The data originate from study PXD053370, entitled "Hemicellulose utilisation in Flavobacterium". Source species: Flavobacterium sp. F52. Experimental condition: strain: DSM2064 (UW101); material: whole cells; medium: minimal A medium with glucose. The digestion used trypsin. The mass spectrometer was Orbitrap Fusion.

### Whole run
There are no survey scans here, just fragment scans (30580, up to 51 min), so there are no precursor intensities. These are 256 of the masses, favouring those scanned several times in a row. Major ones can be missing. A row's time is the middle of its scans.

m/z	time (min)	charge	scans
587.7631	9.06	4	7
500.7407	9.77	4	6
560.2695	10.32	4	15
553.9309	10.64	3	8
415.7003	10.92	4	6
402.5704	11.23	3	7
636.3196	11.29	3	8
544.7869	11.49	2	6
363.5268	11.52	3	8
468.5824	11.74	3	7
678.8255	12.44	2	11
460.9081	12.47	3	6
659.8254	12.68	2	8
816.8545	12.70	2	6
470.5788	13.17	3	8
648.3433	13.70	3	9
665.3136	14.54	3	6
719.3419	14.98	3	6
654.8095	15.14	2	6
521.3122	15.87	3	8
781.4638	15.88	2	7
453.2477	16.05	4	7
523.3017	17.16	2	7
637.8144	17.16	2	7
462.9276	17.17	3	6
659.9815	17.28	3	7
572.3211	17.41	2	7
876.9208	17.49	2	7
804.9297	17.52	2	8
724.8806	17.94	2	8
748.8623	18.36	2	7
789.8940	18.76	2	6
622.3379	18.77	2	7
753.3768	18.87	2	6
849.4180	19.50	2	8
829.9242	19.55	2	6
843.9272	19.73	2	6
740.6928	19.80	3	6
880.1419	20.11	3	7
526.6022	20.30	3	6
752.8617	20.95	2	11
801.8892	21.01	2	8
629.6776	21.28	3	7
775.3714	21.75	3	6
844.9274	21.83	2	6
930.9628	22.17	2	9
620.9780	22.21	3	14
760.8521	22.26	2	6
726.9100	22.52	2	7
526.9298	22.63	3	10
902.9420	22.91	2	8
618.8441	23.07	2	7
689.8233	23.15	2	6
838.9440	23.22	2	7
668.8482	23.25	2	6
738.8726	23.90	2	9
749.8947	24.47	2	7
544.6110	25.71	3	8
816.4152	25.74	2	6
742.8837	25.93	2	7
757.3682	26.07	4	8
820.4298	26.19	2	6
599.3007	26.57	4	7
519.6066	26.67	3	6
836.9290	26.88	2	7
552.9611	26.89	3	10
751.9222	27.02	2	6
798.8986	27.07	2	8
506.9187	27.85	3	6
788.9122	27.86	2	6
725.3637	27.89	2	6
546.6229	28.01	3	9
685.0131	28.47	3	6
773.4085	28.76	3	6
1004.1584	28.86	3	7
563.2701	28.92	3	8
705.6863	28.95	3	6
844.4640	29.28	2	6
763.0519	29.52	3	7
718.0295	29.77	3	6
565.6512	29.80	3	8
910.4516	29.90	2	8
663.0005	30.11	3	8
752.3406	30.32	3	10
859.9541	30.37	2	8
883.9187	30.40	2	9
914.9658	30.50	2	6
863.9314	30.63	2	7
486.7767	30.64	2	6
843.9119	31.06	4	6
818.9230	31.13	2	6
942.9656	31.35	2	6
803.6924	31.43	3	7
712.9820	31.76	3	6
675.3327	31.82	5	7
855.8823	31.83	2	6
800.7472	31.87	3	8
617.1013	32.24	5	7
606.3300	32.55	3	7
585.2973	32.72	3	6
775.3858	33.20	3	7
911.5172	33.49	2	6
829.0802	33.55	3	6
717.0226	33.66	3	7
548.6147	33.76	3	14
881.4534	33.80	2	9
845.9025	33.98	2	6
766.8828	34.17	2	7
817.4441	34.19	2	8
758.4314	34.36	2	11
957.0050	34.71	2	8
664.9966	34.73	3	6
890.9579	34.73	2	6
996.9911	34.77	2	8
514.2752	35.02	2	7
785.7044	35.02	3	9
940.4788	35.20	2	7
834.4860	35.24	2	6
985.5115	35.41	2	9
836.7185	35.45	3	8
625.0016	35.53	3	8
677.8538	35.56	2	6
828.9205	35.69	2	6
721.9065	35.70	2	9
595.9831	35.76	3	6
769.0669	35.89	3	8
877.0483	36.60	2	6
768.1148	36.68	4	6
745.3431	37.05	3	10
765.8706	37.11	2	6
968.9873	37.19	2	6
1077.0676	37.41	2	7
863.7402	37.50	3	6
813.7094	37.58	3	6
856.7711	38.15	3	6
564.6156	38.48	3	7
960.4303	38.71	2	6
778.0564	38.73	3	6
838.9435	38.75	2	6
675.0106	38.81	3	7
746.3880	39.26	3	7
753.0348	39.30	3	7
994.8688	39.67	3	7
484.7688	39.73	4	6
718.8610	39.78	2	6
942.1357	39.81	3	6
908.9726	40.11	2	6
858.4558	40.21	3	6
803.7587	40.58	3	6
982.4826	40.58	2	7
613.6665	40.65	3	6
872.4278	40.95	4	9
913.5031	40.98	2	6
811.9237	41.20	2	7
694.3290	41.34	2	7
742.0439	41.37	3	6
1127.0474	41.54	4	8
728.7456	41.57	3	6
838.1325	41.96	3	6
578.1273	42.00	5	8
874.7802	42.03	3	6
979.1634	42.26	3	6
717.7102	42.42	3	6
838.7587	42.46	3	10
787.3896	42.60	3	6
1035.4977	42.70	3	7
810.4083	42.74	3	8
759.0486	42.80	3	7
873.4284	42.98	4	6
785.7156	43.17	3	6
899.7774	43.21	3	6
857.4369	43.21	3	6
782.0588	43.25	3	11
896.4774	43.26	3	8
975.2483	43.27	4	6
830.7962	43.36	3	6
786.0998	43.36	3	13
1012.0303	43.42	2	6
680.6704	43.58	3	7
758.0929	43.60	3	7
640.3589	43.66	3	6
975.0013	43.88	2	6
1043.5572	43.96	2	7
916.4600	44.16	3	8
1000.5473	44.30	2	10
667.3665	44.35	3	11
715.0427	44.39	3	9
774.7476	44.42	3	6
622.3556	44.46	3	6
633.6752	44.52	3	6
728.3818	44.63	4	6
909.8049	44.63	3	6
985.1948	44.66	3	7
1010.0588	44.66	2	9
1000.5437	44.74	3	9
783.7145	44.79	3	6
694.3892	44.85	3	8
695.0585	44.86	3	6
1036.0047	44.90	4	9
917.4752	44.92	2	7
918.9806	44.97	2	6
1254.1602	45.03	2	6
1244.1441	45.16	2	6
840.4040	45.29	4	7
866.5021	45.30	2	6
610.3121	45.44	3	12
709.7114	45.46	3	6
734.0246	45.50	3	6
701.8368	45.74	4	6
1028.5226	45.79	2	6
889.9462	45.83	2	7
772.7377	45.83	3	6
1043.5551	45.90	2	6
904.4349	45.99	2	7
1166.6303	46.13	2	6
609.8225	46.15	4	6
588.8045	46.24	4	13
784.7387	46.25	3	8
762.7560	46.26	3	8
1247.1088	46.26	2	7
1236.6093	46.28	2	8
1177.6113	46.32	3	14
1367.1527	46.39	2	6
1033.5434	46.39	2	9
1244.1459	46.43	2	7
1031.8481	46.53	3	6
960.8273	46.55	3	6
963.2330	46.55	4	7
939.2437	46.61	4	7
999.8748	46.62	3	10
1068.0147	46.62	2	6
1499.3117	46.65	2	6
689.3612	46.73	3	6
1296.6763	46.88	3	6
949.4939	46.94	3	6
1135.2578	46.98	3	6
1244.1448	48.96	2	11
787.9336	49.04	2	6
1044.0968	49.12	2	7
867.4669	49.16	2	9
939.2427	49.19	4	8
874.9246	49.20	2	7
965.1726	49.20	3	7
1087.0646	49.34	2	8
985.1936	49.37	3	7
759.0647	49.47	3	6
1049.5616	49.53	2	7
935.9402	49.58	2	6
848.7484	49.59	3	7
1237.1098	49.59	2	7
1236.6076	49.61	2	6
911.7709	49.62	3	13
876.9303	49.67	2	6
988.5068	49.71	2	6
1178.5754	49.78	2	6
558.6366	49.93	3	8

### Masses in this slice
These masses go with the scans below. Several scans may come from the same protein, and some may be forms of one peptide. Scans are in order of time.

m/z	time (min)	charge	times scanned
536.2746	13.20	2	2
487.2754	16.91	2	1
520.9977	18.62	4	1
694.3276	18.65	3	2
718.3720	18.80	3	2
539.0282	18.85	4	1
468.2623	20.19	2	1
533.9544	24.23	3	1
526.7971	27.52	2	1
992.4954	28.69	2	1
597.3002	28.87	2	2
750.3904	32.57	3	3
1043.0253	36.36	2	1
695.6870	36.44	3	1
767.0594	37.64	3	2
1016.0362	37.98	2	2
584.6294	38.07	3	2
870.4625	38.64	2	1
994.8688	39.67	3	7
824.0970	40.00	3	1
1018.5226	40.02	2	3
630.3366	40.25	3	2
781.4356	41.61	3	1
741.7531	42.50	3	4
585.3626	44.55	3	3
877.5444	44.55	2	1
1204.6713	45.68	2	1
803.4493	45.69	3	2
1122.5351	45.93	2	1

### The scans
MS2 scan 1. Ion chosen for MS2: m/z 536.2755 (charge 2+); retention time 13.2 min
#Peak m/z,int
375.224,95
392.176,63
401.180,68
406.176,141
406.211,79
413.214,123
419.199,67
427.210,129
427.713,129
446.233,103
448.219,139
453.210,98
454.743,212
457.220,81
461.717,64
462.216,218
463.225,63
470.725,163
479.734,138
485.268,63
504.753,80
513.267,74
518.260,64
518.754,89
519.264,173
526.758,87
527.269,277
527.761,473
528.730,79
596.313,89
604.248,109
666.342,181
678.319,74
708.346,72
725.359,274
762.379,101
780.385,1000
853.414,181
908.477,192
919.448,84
Putative IDs:
- YKNYQLDK: 99%
Source protein: Agmatine deiminase (NU08_1985, A0A444VZX3, Flavobacterium anhuiense)
Peak annotations:
mz,ion
780.39,y6
527.76,p-NH3++
527.27,p-H2O++
454.74,y7++
908.48,y7
666.34,y5
446.23,y7-NH3++
762.38,y6-H2O
375.22,y3
406.21,b3
463.23,b7++
485.27,y4-H2O

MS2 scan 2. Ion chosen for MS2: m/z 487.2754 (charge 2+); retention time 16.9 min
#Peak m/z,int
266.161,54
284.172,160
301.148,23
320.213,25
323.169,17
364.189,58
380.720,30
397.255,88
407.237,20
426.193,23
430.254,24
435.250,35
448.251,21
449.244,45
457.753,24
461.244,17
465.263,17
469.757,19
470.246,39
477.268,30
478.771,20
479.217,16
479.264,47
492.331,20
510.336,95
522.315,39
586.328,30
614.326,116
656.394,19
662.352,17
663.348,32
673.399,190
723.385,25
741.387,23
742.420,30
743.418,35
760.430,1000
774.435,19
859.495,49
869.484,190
Putative IDs:
- NVSYILHK: 50%
- NVSYIIHK: 50%
Mass alone cannot separate the I and L versions.
Source protein: Agmatine deiminase (NU08_1985, A0A444VZX3, Flavobacterium anhuiense)
Peak annotations (best match):
mz,ion
760.43,y6
673.40,y5
284.17,y2
510.34,y4
397.26,y3
266.16,y2-H2O
859.50,y7
477.27,internal-SYIL
742.42,y6-H2O
380.72,y6++
430.25,y7++
301.15,b3

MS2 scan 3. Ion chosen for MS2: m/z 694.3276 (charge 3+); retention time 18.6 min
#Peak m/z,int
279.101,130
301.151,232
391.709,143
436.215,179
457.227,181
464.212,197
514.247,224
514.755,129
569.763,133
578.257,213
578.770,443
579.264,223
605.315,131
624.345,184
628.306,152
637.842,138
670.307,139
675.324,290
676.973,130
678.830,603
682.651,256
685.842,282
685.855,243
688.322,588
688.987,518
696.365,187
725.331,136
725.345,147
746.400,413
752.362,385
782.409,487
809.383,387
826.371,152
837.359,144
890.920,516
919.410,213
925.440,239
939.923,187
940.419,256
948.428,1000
Putative IDs:
- GKDYNFTVENMSAHDKPK: 98%
Peak annotations:
mz,ion
948.43,y16++
678.83,y12++
688.32,p-H2O+++
890.92,y15++
782.41,y7
578.77,y10++
809.38,y14++
752.36,y13++
675.32,y17+++
940.42,y16-NH3++ isotope
925.44,b8
301.15,b3
514.25,y9++
578.26,b5
919.41,b16++
464.21,b4
939.92,y16-NH3++
624.35,y5
457.23,y8++
436.22,a4
628.31,y11++
826.37,b7
391.71,y7++
670.31,y12-NH3++
725.33,b6
569.76,y10-H2O++

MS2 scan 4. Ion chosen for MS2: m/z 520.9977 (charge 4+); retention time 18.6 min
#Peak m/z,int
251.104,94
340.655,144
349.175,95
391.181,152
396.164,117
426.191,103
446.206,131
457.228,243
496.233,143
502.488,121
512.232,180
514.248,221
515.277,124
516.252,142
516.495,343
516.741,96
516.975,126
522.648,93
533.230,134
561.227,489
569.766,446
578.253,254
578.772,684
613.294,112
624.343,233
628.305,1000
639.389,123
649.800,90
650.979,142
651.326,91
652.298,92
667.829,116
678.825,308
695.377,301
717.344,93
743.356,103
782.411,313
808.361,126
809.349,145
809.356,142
The same neutral mass as scan 3, at another charge and at about the same time. Recurring here: scan 3's b5, y5, y7, y8++, y9++, y10++, y11++ and y12++.
Putative IDs:
- GKDYNFTVENMSAHDKPK: 98%
Peak annotations:
mz,ion
628.31,y11++
578.77,y10++
561.23,b5-NH3
569.77,y10-H2O++
516.50,p-H2O++++
782.41,y7
678.83,y12++
695.38,y6
578.25,b5
457.23,y8++
624.34,y5
514.25,y9++
809.35,b7-NH3
446.21,b4-H2O
808.36,b7-H2O
743.36,y13-H2O++
516.74,p-NH3++++

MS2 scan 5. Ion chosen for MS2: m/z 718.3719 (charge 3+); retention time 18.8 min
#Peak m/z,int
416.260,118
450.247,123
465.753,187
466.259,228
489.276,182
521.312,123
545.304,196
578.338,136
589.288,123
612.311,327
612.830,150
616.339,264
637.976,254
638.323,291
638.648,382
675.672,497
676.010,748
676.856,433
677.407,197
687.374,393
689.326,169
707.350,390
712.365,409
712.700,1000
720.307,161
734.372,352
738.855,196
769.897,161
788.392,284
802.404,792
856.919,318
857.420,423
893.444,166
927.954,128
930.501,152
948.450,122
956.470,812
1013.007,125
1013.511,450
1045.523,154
Putative IDs:
- KLGAAHVVNSMDKDAAEQIR: 99%
Peak annotations:
mz,ion
712.70,p-NH3+++
956.47,y18++
802.40,y7
676.01,y19+++ isotope
675.67,y19+++
857.42,y15++ isotope
712.37,p-H2O+++
687.37,y6
612.31,b12++
856.92,y15++
788.39,y14++
616.34,y5
637.98,y18+++
677.41,b7
545.30,y4
738.86,y13++
465.75,y8++
489.28,b10++
689.33,y12++
1045.52,y9
930.50,y8
578.34,b6
927.95,y17++
1013.01,y19++
450.25,internal-HVVN
416.26,y3

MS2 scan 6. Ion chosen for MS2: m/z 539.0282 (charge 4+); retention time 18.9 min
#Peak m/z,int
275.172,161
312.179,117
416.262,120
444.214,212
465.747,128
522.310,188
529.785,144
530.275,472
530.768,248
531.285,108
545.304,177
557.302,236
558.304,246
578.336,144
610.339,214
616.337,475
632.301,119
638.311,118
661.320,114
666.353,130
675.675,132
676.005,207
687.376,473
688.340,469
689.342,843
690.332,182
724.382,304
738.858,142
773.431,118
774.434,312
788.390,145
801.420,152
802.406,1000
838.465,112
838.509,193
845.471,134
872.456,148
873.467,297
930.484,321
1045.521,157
Same neutral mass as scan 5, in a different charge state and at about the same time. Recurring here: scan 5's y6, y7, y8, y8++, y9, y13++, y14++ and y19+++.
Putative IDs:
- KLGAAHVVNSMDKDAAEQIR: 90%
Peak annotations:
mz,ion
802.41,y7
616.34,y5
687.38,y6
930.48,y8
676.01,y19+++ isotope
545.30,y4
1045.52,y9
788.39,y14++
578.34,b6
738.86,y13++
675.68,y19+++
465.75,y8++
416.26,y3
632.30,y11++
Probable co-eluting peptide: RATDLMLAGK [z=2] - y3 275.17, b4 444.21, b5 557.30, b6 688.34, b7 801.42, b8 872.46

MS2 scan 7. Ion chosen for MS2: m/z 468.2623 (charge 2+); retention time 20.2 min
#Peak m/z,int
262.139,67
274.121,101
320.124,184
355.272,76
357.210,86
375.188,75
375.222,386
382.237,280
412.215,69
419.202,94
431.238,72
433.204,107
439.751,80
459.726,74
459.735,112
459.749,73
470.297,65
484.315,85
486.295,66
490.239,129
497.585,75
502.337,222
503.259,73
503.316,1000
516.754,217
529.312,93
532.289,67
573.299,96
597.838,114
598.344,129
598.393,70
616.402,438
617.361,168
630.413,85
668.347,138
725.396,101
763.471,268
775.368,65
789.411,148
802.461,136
Putative IDs:
- GDFIKIDK: 99%
Source protein: DUF2874 domain containing protein (NU08_3240, A0A444VVK3, Flavobacterium anhuiense)
Peak annotations:
mz,ion
503.32,y4
616.40,y5
375.22,y3
382.24,y6++
763.47,y6
502.34,internal-FIKI
320.12,b3
789.41,b7
433.20,b4
357.21,y3-H2O
439.75,y7++
355.27,internal-IKI
459.75,p-NH3++
431.24,y7-NH3++
598.39,y5-H2O
262.14,y2
486.30,y4-NH3
470.30,internal-IKID

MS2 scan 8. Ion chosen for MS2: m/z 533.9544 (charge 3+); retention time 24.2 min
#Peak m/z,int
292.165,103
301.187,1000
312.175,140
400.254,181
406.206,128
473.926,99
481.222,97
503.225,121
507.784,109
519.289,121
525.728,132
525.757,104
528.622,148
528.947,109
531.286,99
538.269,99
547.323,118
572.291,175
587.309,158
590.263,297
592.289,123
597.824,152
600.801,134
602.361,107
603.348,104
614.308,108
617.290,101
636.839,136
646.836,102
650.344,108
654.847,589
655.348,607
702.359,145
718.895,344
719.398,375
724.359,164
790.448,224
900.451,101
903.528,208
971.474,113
Relative to scan 1, the neutral mass is about 528.30 Da heavier. Shared peaks include scan 1's b3. Moved by the same mass, divided by the ion's charge: that scan's y3 to 903.53 (y8 here), y7++ to 718.90 (y12++ here).
Putative IDs:
- YKNYQLDKFVPGK: 99%
Source protein: Agmatine deiminase (NU08_1985, A0A444VZX3, Flavobacterium anhuiense)
Peak annotations:
mz,ion
301.19,y3
655.35,y11++ isotope
654.85,y11++
719.40,y12++ isotope
718.90,y12++
790.45,y7
903.53,y8
400.25,y4
597.82,y10++
600.80,b9++
406.21,b3
592.29,b9-NH3++
547.32,y5
507.78,y9-NH3++
650.34,b10++
292.17,b2

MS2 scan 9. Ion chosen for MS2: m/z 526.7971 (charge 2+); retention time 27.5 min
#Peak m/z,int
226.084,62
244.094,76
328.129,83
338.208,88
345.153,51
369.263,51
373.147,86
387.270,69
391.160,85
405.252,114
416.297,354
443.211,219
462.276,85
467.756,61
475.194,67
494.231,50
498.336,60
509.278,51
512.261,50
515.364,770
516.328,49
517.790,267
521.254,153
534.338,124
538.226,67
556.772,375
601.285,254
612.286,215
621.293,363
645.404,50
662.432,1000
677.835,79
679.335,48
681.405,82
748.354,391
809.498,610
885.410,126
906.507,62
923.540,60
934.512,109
Putative IDs:
- ENFFVLRK: 99%
Peak annotations:
mz,ion
662.43,y5
515.36,y4
809.50,y6
416.30,y3
517.79,p-H2O++
405.25,y6++
373.15,b3-H2O
391.16,b3
462.28,y7++
244.09,b2
538.23,b4
226.08,b2-H2O
906.51,y7-NH3
923.54,y7
498.34,y4-NH3
645.40,y5-NH3
516.33,internal-FVLR

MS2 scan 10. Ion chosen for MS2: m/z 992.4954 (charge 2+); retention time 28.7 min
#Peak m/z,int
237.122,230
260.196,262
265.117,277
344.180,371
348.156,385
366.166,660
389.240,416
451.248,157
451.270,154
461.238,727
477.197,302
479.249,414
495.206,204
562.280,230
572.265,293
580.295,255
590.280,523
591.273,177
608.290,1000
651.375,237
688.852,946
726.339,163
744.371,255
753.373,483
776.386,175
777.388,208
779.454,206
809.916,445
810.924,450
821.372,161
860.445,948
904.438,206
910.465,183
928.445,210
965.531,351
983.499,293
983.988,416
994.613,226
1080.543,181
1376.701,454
Putative IDs:
- TYTIEPAQDGEKYVELK: 99%
Peak annotations:
mz,ion
608.29,b5
860.45,y15++
688.85,y12++
461.24,b4-H2O
366.17,b3
590.28,b5-H2O
753.37,y13++
1376.70,y12
809.92,y14++
389.24,y3
983.99,p-NH3++
479.25,b4
348.16,b3-H2O
344.18,internal-TIE
965.53,y8
983.50,p-H2O++
265.12,b2
260.20,y2
580.30,a5
744.37,y13-H2O++
651.38,y5
237.12,a2
779.45,y6
904.44,b8
1080.54,y9
776.39,b7

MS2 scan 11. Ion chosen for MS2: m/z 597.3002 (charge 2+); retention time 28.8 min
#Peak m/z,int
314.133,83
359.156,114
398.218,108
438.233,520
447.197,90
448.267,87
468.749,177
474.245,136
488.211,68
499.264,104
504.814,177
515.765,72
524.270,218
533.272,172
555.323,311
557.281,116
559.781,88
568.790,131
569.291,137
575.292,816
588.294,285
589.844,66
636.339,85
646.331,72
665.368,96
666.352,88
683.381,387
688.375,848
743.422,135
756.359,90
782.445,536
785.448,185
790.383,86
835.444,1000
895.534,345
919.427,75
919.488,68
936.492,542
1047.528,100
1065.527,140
Putative IDs:
- GAETFLHFGSK: 99%
Peak annotations:
mz,ion
835.44,y7
688.38,y6
575.29,y5
936.49,y8
438.23,y4
588.29,p-H2O++
524.27,y9-H2O++
468.75,y8++
533.27,y9++
1065.53,y9
569.29,y10++ isotope
568.79,y10++
557.28,y5-H2O
359.16,b4
398.22,internal-FLH
499.26,internal-TFLH
1047.53,y9-H2O
756.36,b7
559.78,y10-H2O++
488.21,b5-H2O

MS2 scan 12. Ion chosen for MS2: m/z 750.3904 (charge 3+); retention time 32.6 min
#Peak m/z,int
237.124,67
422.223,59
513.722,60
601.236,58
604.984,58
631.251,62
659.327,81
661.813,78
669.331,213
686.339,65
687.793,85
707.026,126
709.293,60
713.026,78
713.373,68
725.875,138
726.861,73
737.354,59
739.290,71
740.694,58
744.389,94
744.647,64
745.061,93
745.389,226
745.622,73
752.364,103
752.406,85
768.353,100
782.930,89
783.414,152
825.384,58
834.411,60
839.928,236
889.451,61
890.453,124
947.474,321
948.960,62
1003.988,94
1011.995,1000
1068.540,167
Putative IDs:
- IIENTDLIRPYSPGADVGYR: 99%
Peak annotations:
mz,ion
1012.00,y18++
947.47,y17++
839.93,y15++
669.33,y12++
1068.54,y19++
725.88,y13++
890.45,y16++
744.39,p-H2O+++
686.34,b6
834.41,y8
737.35,y7

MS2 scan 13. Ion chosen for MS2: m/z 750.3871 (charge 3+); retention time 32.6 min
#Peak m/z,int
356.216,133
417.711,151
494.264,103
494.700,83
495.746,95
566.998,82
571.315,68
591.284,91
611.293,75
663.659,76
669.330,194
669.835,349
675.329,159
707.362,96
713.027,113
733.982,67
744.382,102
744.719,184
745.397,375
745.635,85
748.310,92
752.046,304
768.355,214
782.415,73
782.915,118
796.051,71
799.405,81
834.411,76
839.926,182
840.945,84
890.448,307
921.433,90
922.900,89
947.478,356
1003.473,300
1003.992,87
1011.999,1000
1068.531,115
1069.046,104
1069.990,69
Same precursor as scan 12 and at about the same time. The peaks in common include that scan's y8, y12++, y15++, y16++, y17++, y18++ and y19++.
Putative IDs:
- IIENTDLIRPYSPGADVGYR: 99%
Peak annotations:
mz,ion
1012.00,y18++
947.48,y17++
890.45,y16++
1003.47,y18-NH3++
669.33,y12++
744.72,p-NH3+++
839.93,y15++
417.71,y8++
356.22,b3
782.92,y14++ isotope
1068.53,y19++
494.26,y4
744.38,p-H2O+++
591.28,y11++
921.43,y9
799.41,b7
834.41,y8
782.42,y14++
571.32,b5

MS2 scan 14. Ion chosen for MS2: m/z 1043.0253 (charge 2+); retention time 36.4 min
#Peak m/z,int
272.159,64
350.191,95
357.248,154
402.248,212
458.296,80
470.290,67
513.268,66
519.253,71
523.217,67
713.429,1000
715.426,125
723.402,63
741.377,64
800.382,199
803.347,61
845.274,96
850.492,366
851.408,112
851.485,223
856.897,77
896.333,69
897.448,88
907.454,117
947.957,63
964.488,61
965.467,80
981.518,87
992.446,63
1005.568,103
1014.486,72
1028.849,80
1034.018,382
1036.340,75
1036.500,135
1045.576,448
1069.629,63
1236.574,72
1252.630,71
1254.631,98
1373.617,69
Putative IDs:
- GTLLTSEEC[Carbamidomethyl]LMHPTIQVR: 90%
Source protein: Agmatine deiminase (NU08_1985, A0A444VZX3, Flavobacterium anhuiense)
Peak annotations:
mz,ion
713.43,y6
1034.02,p-H2O++
850.49,y7
402.25,y3
800.38,y13++
907.45,y15++
1254.63,y10
897.45,b16-H2O++
981.52,y8
272.16,b3
964.49,y8-NH3

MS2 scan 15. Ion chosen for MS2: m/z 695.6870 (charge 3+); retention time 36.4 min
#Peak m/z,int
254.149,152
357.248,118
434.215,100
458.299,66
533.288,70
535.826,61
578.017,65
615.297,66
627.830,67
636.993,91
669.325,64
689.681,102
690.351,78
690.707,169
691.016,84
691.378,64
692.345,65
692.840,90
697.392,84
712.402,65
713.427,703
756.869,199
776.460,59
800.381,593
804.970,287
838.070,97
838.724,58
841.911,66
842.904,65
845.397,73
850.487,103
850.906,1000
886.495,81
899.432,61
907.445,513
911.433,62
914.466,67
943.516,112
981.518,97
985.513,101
The same neutral mass as scan 14, in a different charge state and at about the same time. Recurring here: scan 14's y6, y7, y8, y13++ and y15++.
Putative IDs:
- GTLLTSEEC[Carbamidomethyl]LMHPTIQVR: 99%
Source protein: Agmatine deiminase (NU08_1985, A0A444VZX3, Flavobacterium anhuiense)
Peak annotations:
mz,ion
850.91,y14++
713.43,y6
800.38,y13++
907.45,y15++
756.87,y12++
254.15,b3-H2O
850.49,y7
689.68,p-H2O+++
981.52,y8
627.83,y10++
692.35,y11++

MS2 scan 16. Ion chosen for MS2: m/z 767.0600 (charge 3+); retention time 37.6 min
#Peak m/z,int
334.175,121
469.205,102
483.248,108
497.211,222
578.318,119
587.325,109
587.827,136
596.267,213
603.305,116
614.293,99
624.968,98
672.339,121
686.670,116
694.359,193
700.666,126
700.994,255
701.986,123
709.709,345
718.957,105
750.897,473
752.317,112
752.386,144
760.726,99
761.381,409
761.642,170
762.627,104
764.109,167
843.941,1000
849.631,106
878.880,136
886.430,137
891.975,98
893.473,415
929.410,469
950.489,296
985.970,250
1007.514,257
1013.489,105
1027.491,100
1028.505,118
Putative IDs:
- GDINNVWLDEGKRPFWAGPK: 90%
Peak annotations:
mz,ion
843.94,y14++
750.90,y13++
893.47,y15++
761.38,p-NH3+++
709.71,y18+++
950.49,y16++
1007.51,y17++
596.27,b6-NH3
694.36,y12++
1028.51,b18++
1027.49,b9

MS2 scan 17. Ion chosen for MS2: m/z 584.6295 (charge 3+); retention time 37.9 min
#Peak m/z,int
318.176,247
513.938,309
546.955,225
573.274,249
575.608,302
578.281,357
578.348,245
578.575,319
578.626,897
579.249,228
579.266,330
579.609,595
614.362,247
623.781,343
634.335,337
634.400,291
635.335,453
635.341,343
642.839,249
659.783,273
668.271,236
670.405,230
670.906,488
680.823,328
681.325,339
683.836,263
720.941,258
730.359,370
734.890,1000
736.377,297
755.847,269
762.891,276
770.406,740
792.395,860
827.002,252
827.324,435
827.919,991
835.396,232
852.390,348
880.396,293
Putative IDs: unknown

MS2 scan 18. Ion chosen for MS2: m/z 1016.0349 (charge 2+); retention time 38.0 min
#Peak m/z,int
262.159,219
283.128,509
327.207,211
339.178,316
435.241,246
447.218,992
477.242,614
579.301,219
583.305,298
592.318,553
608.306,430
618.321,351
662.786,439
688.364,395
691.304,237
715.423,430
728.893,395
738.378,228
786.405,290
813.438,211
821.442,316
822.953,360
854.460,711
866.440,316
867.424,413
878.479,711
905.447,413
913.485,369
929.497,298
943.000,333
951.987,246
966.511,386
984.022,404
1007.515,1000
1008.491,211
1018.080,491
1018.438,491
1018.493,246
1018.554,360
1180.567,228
Putative IDs:
- FELANIGHVIAQYKGENK: 90%
Peak annotations:
mz,ion
1007.52,p-NH3++
447.22,y4
688.36,b6
728.89,b13++
943.00,b17++
821.44,b15++
866.44,y7
738.38,y6

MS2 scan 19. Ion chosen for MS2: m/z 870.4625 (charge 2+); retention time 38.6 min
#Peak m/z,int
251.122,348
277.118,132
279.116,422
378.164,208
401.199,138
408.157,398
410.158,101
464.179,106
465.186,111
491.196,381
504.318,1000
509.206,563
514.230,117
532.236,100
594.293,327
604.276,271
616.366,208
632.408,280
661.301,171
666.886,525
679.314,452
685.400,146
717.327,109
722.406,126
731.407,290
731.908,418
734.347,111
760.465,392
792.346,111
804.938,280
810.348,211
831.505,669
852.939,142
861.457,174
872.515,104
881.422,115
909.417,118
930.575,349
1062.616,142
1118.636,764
Putative IDs:
- MFETLGMVAQKPFIK: 99%
Peak annotations:
mz,ion
504.32,y4
1118.64,y10
831.51,y7
509.21,b4
666.89,y12++
679.31,b6
279.12,b2
731.91,y13++ isotope
408.16,b3
760.47,y6
491.20,b4-H2O
930.58,y8
251.12,a2
731.41,y13++
632.41,y5
804.94,y14++
604.28,b5-H2O
810.35,b7
378.16,internal-FET
616.37,y11++
861.46,p-H2O++
661.30,b6-H2O
401.20,internal-ETLG
277.12,internal-FE
722.41,y13-H2O++
909.42,b8
881.42,a8
792.35,b7-H2O

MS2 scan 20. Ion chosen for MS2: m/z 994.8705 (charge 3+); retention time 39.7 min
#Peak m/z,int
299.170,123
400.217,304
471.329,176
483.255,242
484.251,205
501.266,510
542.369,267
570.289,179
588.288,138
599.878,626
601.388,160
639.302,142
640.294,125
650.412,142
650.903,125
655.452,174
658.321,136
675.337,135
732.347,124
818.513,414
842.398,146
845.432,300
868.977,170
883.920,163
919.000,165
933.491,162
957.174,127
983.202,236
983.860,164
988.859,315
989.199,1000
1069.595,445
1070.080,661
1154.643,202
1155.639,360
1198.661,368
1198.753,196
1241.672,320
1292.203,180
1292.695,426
Putative IDs:
- LANTTSSGISTITYGDTTPALVYIAPVKK: 99%
Peak annotations:
mz,ion
989.20,p-NH3+++
599.88,y11++
501.27,b5
1069.60,y20++
1292.70,y25++ isotope
818.51,y7
1241.67,y24++
988.86,p-H2O+++
400.22,b4
845.43,b9
542.37,y5
483.26,b5-H2O
1154.64,y22++
1198.75,y11
1292.20,y25++
570.29,b6-H2O
471.33,y4
655.45,y6
919.00,y17++
650.41,y12++
588.29,b6
675.34,b7
957.17,y28+++
732.35,b8
299.17,b3

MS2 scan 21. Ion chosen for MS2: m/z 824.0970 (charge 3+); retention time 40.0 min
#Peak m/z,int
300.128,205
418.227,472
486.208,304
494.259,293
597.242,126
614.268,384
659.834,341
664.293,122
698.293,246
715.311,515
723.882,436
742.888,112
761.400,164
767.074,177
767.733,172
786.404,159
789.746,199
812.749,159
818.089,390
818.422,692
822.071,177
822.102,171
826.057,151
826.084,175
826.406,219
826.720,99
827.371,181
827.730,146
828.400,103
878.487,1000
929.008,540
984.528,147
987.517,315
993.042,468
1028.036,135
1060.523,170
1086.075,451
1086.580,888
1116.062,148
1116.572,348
Putative IDs:
- NGQWQTPVIKPYAPILMDPSSK: 90%
Peak annotations:
mz,ion
878.49,y16++
1086.58,y19++ isotope
818.42,p-NH3+++
929.01,y17++
715.31,b6
418.23,y4
993.04,y18++
1086.08,y19++
723.88,y13++
818.09,p-H2O+++
614.27,b5
659.83,y12++
987.52,y9
486.21,b4
494.26,y9++
300.13,b3
767.07,y20+++
984.53,y18-NH3++
597.24,b5-NH3
664.29,y6

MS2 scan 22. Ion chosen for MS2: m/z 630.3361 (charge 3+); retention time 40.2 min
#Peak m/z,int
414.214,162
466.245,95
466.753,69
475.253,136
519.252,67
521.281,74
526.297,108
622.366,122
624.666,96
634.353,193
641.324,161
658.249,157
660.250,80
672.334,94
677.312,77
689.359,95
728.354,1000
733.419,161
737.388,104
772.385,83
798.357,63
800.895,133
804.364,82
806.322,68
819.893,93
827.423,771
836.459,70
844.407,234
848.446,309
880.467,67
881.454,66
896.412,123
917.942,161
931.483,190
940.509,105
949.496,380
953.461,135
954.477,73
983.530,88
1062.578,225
Putative IDs:
- KLTFSGVDTLVSDLEHK: 99%
Peak annotations:
mz,ion
728.35,y6
827.42,y7
949.50,b9
848.45,b8
1062.58,b10
634.35,b6
931.48,b9-H2O
414.21,y7++
641.32,y5
733.42,b7
475.25,b9++
526.30,y4
940.51,y8
624.67,p-NH3+++
466.25,b9-H2O++
521.28,y9++

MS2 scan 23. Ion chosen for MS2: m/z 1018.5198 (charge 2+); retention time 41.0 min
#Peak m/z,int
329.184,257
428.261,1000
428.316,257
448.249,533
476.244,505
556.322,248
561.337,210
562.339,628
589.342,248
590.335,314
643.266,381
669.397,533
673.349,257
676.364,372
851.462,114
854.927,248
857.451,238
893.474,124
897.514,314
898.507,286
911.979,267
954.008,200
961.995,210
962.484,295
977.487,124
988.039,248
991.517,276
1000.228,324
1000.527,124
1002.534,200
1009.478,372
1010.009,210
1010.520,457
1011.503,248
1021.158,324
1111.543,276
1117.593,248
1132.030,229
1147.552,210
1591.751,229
Putative IDs:
- LTNFLSDQGYDIIQGPVR: 99%
Peak annotations:
mz,ion
428.26,y4
669.40,y6
476.24,b4
676.36,b6
897.51,y8
329.18,b3
556.32,y5
589.34,b5
1117.59,y10
1591.75,b14-NH3
561.34,a5
962.00,y17++
1010.01,p-NH3++

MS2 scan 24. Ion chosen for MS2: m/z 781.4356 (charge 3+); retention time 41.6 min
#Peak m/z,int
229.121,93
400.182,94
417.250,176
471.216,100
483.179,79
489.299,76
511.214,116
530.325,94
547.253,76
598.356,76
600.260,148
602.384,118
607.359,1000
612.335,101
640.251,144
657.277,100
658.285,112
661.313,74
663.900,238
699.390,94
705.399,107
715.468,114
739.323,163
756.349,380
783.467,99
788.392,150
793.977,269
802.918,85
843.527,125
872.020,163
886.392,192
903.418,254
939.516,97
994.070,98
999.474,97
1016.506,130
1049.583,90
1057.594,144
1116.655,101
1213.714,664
Putative IDs:
- VEQNEGVFIIPSSVQIIVDKK: 99%
Peak annotations:
mz,ion
607.36,y11++
1213.71,y11
756.35,b7
793.98,y14++
903.42,b8
663.90,y12++
886.39,b8-NH3
417.25,internal-GVFI
739.32,b7-NH3
872.02,y16++
600.26,b5
1057.59,y19++
640.25,b6-NH3
1016.51,b9
843.53,y7
602.38,y5
715.47,y6
705.40,y19+++
612.34,internal-PSSVQI
1116.66,y10
657.28,b6
471.22,b4
999.47,b9-NH3
400.18,internal-NEGV
489.30,y4
598.36,y11-H2O++

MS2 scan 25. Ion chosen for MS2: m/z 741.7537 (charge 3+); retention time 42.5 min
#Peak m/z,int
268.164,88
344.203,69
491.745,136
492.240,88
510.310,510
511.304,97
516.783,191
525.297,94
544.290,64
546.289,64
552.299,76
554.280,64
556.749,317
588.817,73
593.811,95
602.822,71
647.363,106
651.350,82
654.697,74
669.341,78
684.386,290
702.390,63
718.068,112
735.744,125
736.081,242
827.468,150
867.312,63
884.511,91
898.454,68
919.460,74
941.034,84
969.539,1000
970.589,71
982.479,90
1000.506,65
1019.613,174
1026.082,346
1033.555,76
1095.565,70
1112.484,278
Putative IDs:
- ATIGNLNNHIGVPLTLLSFTK: 90%
Source protein: UDP-N-acetylmuramoyl-tripeptide--D-alanyl-D-alanine ligase (murF, A0A444W3A1, Flavobacterium anhuiense)
Peak annotations:
mz,ion
969.54,y18++
510.31,y9++
1026.08,y19++
684.39,y19+++
736.08,p-NH3+++
1019.61,y9
827.47,y15++
735.74,p-H2O+++
718.07,y20+++
268.16,b3-H2O
941.03,y17++
651.35,b13++
602.82,b12++
544.29,b11-H2O++

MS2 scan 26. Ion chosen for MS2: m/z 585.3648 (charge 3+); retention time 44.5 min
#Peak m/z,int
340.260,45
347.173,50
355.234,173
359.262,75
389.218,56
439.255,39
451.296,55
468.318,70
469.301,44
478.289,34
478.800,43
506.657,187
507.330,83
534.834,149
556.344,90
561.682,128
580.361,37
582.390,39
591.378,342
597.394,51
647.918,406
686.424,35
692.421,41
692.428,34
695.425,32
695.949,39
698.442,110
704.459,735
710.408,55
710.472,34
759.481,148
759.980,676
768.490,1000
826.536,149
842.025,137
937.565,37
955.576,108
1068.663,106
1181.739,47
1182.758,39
Putative IDs:
- AFQLLLLEKLPELVK: 99%
Peak annotations:
mz,ion
768.49,y13++
704.46,y12++
759.98,y13-NH3++
647.92,y11++
591.38,y10++
355.23,internal-QLL
534.83,y9++
826.54,y7
759.48,y13-H2O++
842.03,y14++
561.68,y14+++
698.44,y6
955.58,y8
1068.66,y9
359.26,y3
468.32,internal-QLLL
389.22,internal-FQL
347.17,b3
1181.74,y10
340.26,internal-LLL
469.30,internal-LLLE
695.95,y12-NH3++
439.26,internal-PELV
937.57,y8-H2O
686.42,b6
478.29,y8++

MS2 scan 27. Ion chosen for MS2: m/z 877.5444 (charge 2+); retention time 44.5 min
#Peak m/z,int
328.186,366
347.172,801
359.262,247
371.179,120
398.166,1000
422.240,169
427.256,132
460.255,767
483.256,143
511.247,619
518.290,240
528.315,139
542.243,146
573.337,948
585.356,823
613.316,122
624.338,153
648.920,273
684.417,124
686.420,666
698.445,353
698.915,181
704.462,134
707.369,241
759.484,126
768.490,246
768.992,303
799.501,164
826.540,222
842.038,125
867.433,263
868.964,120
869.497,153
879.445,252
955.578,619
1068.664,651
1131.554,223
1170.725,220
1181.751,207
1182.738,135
The same neutral mass as scan 26, in a different charge state and at about the same time. Recurring here: scan 26's y6, y7, y8, y9, y10, y12++, y13++ and y14++.
Putative IDs:
- AFQLLLLEKLPELVK: 99%
Peak annotations:
mz,ion
573.34,b5
585.36,y5
347.17,b3
460.26,b4
686.42,b6
1068.66,y9
955.58,y8
698.45,y6
768.99,y13++ isotope
359.26,y3
768.49,y13++
826.54,y7
1181.75,y10
799.50,b7
704.46,y12++
759.48,y13-H2O++
842.04,y14++

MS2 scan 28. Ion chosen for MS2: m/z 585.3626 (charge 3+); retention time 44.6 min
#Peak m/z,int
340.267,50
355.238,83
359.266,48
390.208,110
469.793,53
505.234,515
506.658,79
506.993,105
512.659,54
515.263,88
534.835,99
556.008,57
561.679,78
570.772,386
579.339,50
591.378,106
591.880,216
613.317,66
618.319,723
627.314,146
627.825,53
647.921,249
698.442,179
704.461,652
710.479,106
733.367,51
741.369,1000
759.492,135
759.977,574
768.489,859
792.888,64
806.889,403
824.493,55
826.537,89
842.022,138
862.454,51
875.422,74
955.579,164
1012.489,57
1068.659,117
Same precursor as scan 26 and at about the same time. The peaks in common include that scan's y8, y9, y9++, y10++, y11++, y12++, y13++ and y14++.
Putative IDs:
- AFQLLLLEKLPELVK: 99%
Peak annotations:
mz,ion
768.49,y13++
704.46,y12++
759.98,y13-NH3++
647.92,y11++
698.44,y6
955.58,y8
842.02,y14++
1068.66,y9
591.38,y10++
534.84,y9++
826.54,y7
512.66,y13+++
359.27,y3

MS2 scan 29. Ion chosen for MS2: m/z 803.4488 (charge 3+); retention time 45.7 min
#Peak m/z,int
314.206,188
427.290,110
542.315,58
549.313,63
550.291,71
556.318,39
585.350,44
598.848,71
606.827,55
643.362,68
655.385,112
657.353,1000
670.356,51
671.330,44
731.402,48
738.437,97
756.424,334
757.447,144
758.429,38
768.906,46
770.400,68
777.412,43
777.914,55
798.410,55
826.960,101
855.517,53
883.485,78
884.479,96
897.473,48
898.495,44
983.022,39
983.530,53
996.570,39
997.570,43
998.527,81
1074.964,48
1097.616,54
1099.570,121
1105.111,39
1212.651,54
Putative IDs:
- SILIDTLVQNVITNQVPDALNK: 99%
Peak annotations:
mz,ion
657.35,y6
756.42,y7
314.21,b3
1099.57,y10
427.29,b4
738.44,b7-H2O
884.48,y8
998.53,y9
883.49,y16++
550.29,y10++
643.36,b6
542.32,b5
777.91,y14++ isotope
606.83,y11++
1097.62,b10
1212.65,y11
855.52,b8
983.53,y18-NH3++ isotope
768.91,y14-NH3++
777.41,y14++
983.02,y18-NH3++

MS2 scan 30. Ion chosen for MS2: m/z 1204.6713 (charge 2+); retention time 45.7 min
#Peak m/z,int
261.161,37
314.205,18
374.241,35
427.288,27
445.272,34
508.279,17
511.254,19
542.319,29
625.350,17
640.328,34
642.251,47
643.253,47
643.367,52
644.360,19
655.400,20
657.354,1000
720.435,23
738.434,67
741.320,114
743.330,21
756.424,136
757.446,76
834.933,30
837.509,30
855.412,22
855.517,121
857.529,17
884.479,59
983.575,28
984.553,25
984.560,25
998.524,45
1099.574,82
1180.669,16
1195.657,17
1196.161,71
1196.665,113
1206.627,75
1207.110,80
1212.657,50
The same neutral mass as scan 29, at another charge and at about the same time. Shared peaks include scan 29's b6, b8, y6, y7, y8, y9, y10 and y11.
Putative IDs:
- SILIDTLVQNVITNQVPDALNK: 99%
Peak annotations:
mz,ion
657.35,y6
756.42,y7
855.52,b8
1196.67,p-NH3++ isotope
1099.57,y10
1196.16,p-NH3++
738.43,b7-H2O
884.48,y8
643.37,b6
1212.66,y11
998.52,y9
374.24,y3
445.27,y4
640.33,y6-NH3
837.51,b8-H2O
542.32,b5
983.58,b9
427.29,b4
511.25,internal-PDALN
314.21,b3
1195.66,p-H2O++
625.35,b6-H2O

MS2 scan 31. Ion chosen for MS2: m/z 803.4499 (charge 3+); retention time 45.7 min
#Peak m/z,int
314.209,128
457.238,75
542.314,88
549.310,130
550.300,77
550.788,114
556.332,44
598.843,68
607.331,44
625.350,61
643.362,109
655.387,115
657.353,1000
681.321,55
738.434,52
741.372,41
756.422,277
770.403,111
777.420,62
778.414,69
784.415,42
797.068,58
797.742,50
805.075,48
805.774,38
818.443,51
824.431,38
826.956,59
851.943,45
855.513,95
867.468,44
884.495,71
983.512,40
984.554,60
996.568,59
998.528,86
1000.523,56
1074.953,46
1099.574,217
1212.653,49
The same neutral mass as scan 30, at another charge and at about the same time. The peaks in common include that scan's b6, b8, y6, y7, y8, y9, y10 and y11.
Putative IDs:
- SILIDTLVQNVITNQVPDALNK: 99%
Peak annotations:
mz,ion
657.35,y6
756.42,y7
1099.57,y10
314.21,b3
643.36,b6
855.51,b8
542.31,b5
998.53,y9
550.30,y10++
457.24,internal-ITNQ
884.50,y8
777.42,y14++
625.35,b6-H2O
826.96,y15++
738.43,b7-H2O
818.44,y15-NH3++
1212.65,y11
867.47,y8-NH3

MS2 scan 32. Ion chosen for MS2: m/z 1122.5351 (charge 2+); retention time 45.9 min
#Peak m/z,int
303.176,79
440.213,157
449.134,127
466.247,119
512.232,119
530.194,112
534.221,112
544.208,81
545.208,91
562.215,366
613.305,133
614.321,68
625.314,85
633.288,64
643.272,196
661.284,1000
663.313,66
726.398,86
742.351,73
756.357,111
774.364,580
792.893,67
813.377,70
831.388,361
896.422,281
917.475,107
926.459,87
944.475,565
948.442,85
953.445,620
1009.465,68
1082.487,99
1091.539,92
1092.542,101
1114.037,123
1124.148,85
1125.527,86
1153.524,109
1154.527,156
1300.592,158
Putative IDs:
- SMDDIVLGIFAEGPGEFYQR: 99%
Peak annotations:
mz,ion
661.28,b6
953.45,y8
774.36,b7
944.48,b9
562.22,b5
831.39,b8
896.42,y7
643.27,b6-H2O
1300.59,y11
1154.53,y10 isotope
613.31,y4
449.13,b4
534.22,a5
756.36,b7-H2O
1153.52,y10
1092.54,b10 isotope
1082.49,y9
1091.54,b10
926.46,b9-H2O
544.21,b5-H2O
303.18,y2
742.35,y5
813.38,b8-H2O
633.29,a6

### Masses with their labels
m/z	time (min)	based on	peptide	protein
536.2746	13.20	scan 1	YKNYQLDK	Agmatine deiminase (A0A444VZX3)
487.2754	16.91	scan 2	NVSYILHK (I or L uncertain)	Agmatine deiminase (A0A444VZX3)
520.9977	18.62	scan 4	GKDYNFTVENMSAHDKPK	-
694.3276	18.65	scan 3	GKDYNFTVENMSAHDKPK	-
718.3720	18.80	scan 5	KLGAAHVVNSMDKDAAEQIR	-
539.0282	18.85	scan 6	KLGAAHVVNSMDKDAAEQIR	-
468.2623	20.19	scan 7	GDFIKIDK	DUF2874 domain containing protein (A0A444VVK3)
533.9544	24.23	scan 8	YKNYQLDKFVPGK	Agmatine deiminase (A0A444VZX3)
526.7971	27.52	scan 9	ENFFVLRK	-
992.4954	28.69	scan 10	TYTIEPAQDGEKYVELK	-
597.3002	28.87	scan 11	GAETFLHFGSK	-
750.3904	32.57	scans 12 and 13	IIENTDLIRPYSPGADVGYR	-
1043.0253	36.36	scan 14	GTLLTSEEC[Carbamidomethyl]LMHPTIQVR	Agmatine deiminase (A0A444VZX3)
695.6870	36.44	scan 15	GTLLTSEEC[Carbamidomethyl]LMHPTIQVR	Agmatine deiminase (A0A444VZX3)
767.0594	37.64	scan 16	GDINNVWLDEGKRPFWAGPK	-
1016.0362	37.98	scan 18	FELANIGHVIAQYKGENK	-
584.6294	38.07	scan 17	unlabelled	-
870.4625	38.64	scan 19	MFETLGMVAQKPFIK	-
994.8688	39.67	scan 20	LANTTSSGISTITYGDTTPALVYIAPVKK	-
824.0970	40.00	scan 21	NGQWQTPVIKPYAPILMDPSSK	-
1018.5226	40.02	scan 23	LTNFLSDQGYDIIQGPVR	-
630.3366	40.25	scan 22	KLTFSGVDTLVSDLEHK	-
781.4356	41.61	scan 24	VEQNEGVFIIPSSVQIIVDKK	-
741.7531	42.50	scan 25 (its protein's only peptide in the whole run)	ATIGNLNNHIGVPLTLLSFTK	murF (rests on one peptide)
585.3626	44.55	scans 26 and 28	AFQLLLLEKLPELVK	-
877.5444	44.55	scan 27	AFQLLLLEKLPELVK	-
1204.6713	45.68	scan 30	SILIDTLVQNVITNQVPDALNK	-
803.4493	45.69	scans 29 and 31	SILIDTLVQNVITNQVPDALNK	-
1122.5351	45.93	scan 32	SMDDIVLGIFAEGPGEFYQR	-

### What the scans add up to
- Scans 1, 2, 8, 14 and 15: 4 peptides of Agmatine deiminase (NU08_1985, A0A444VZX3, Flavobacterium anhuiense). These scans cover residues 79-86, 119-131 and 163-180 of its 346 residues.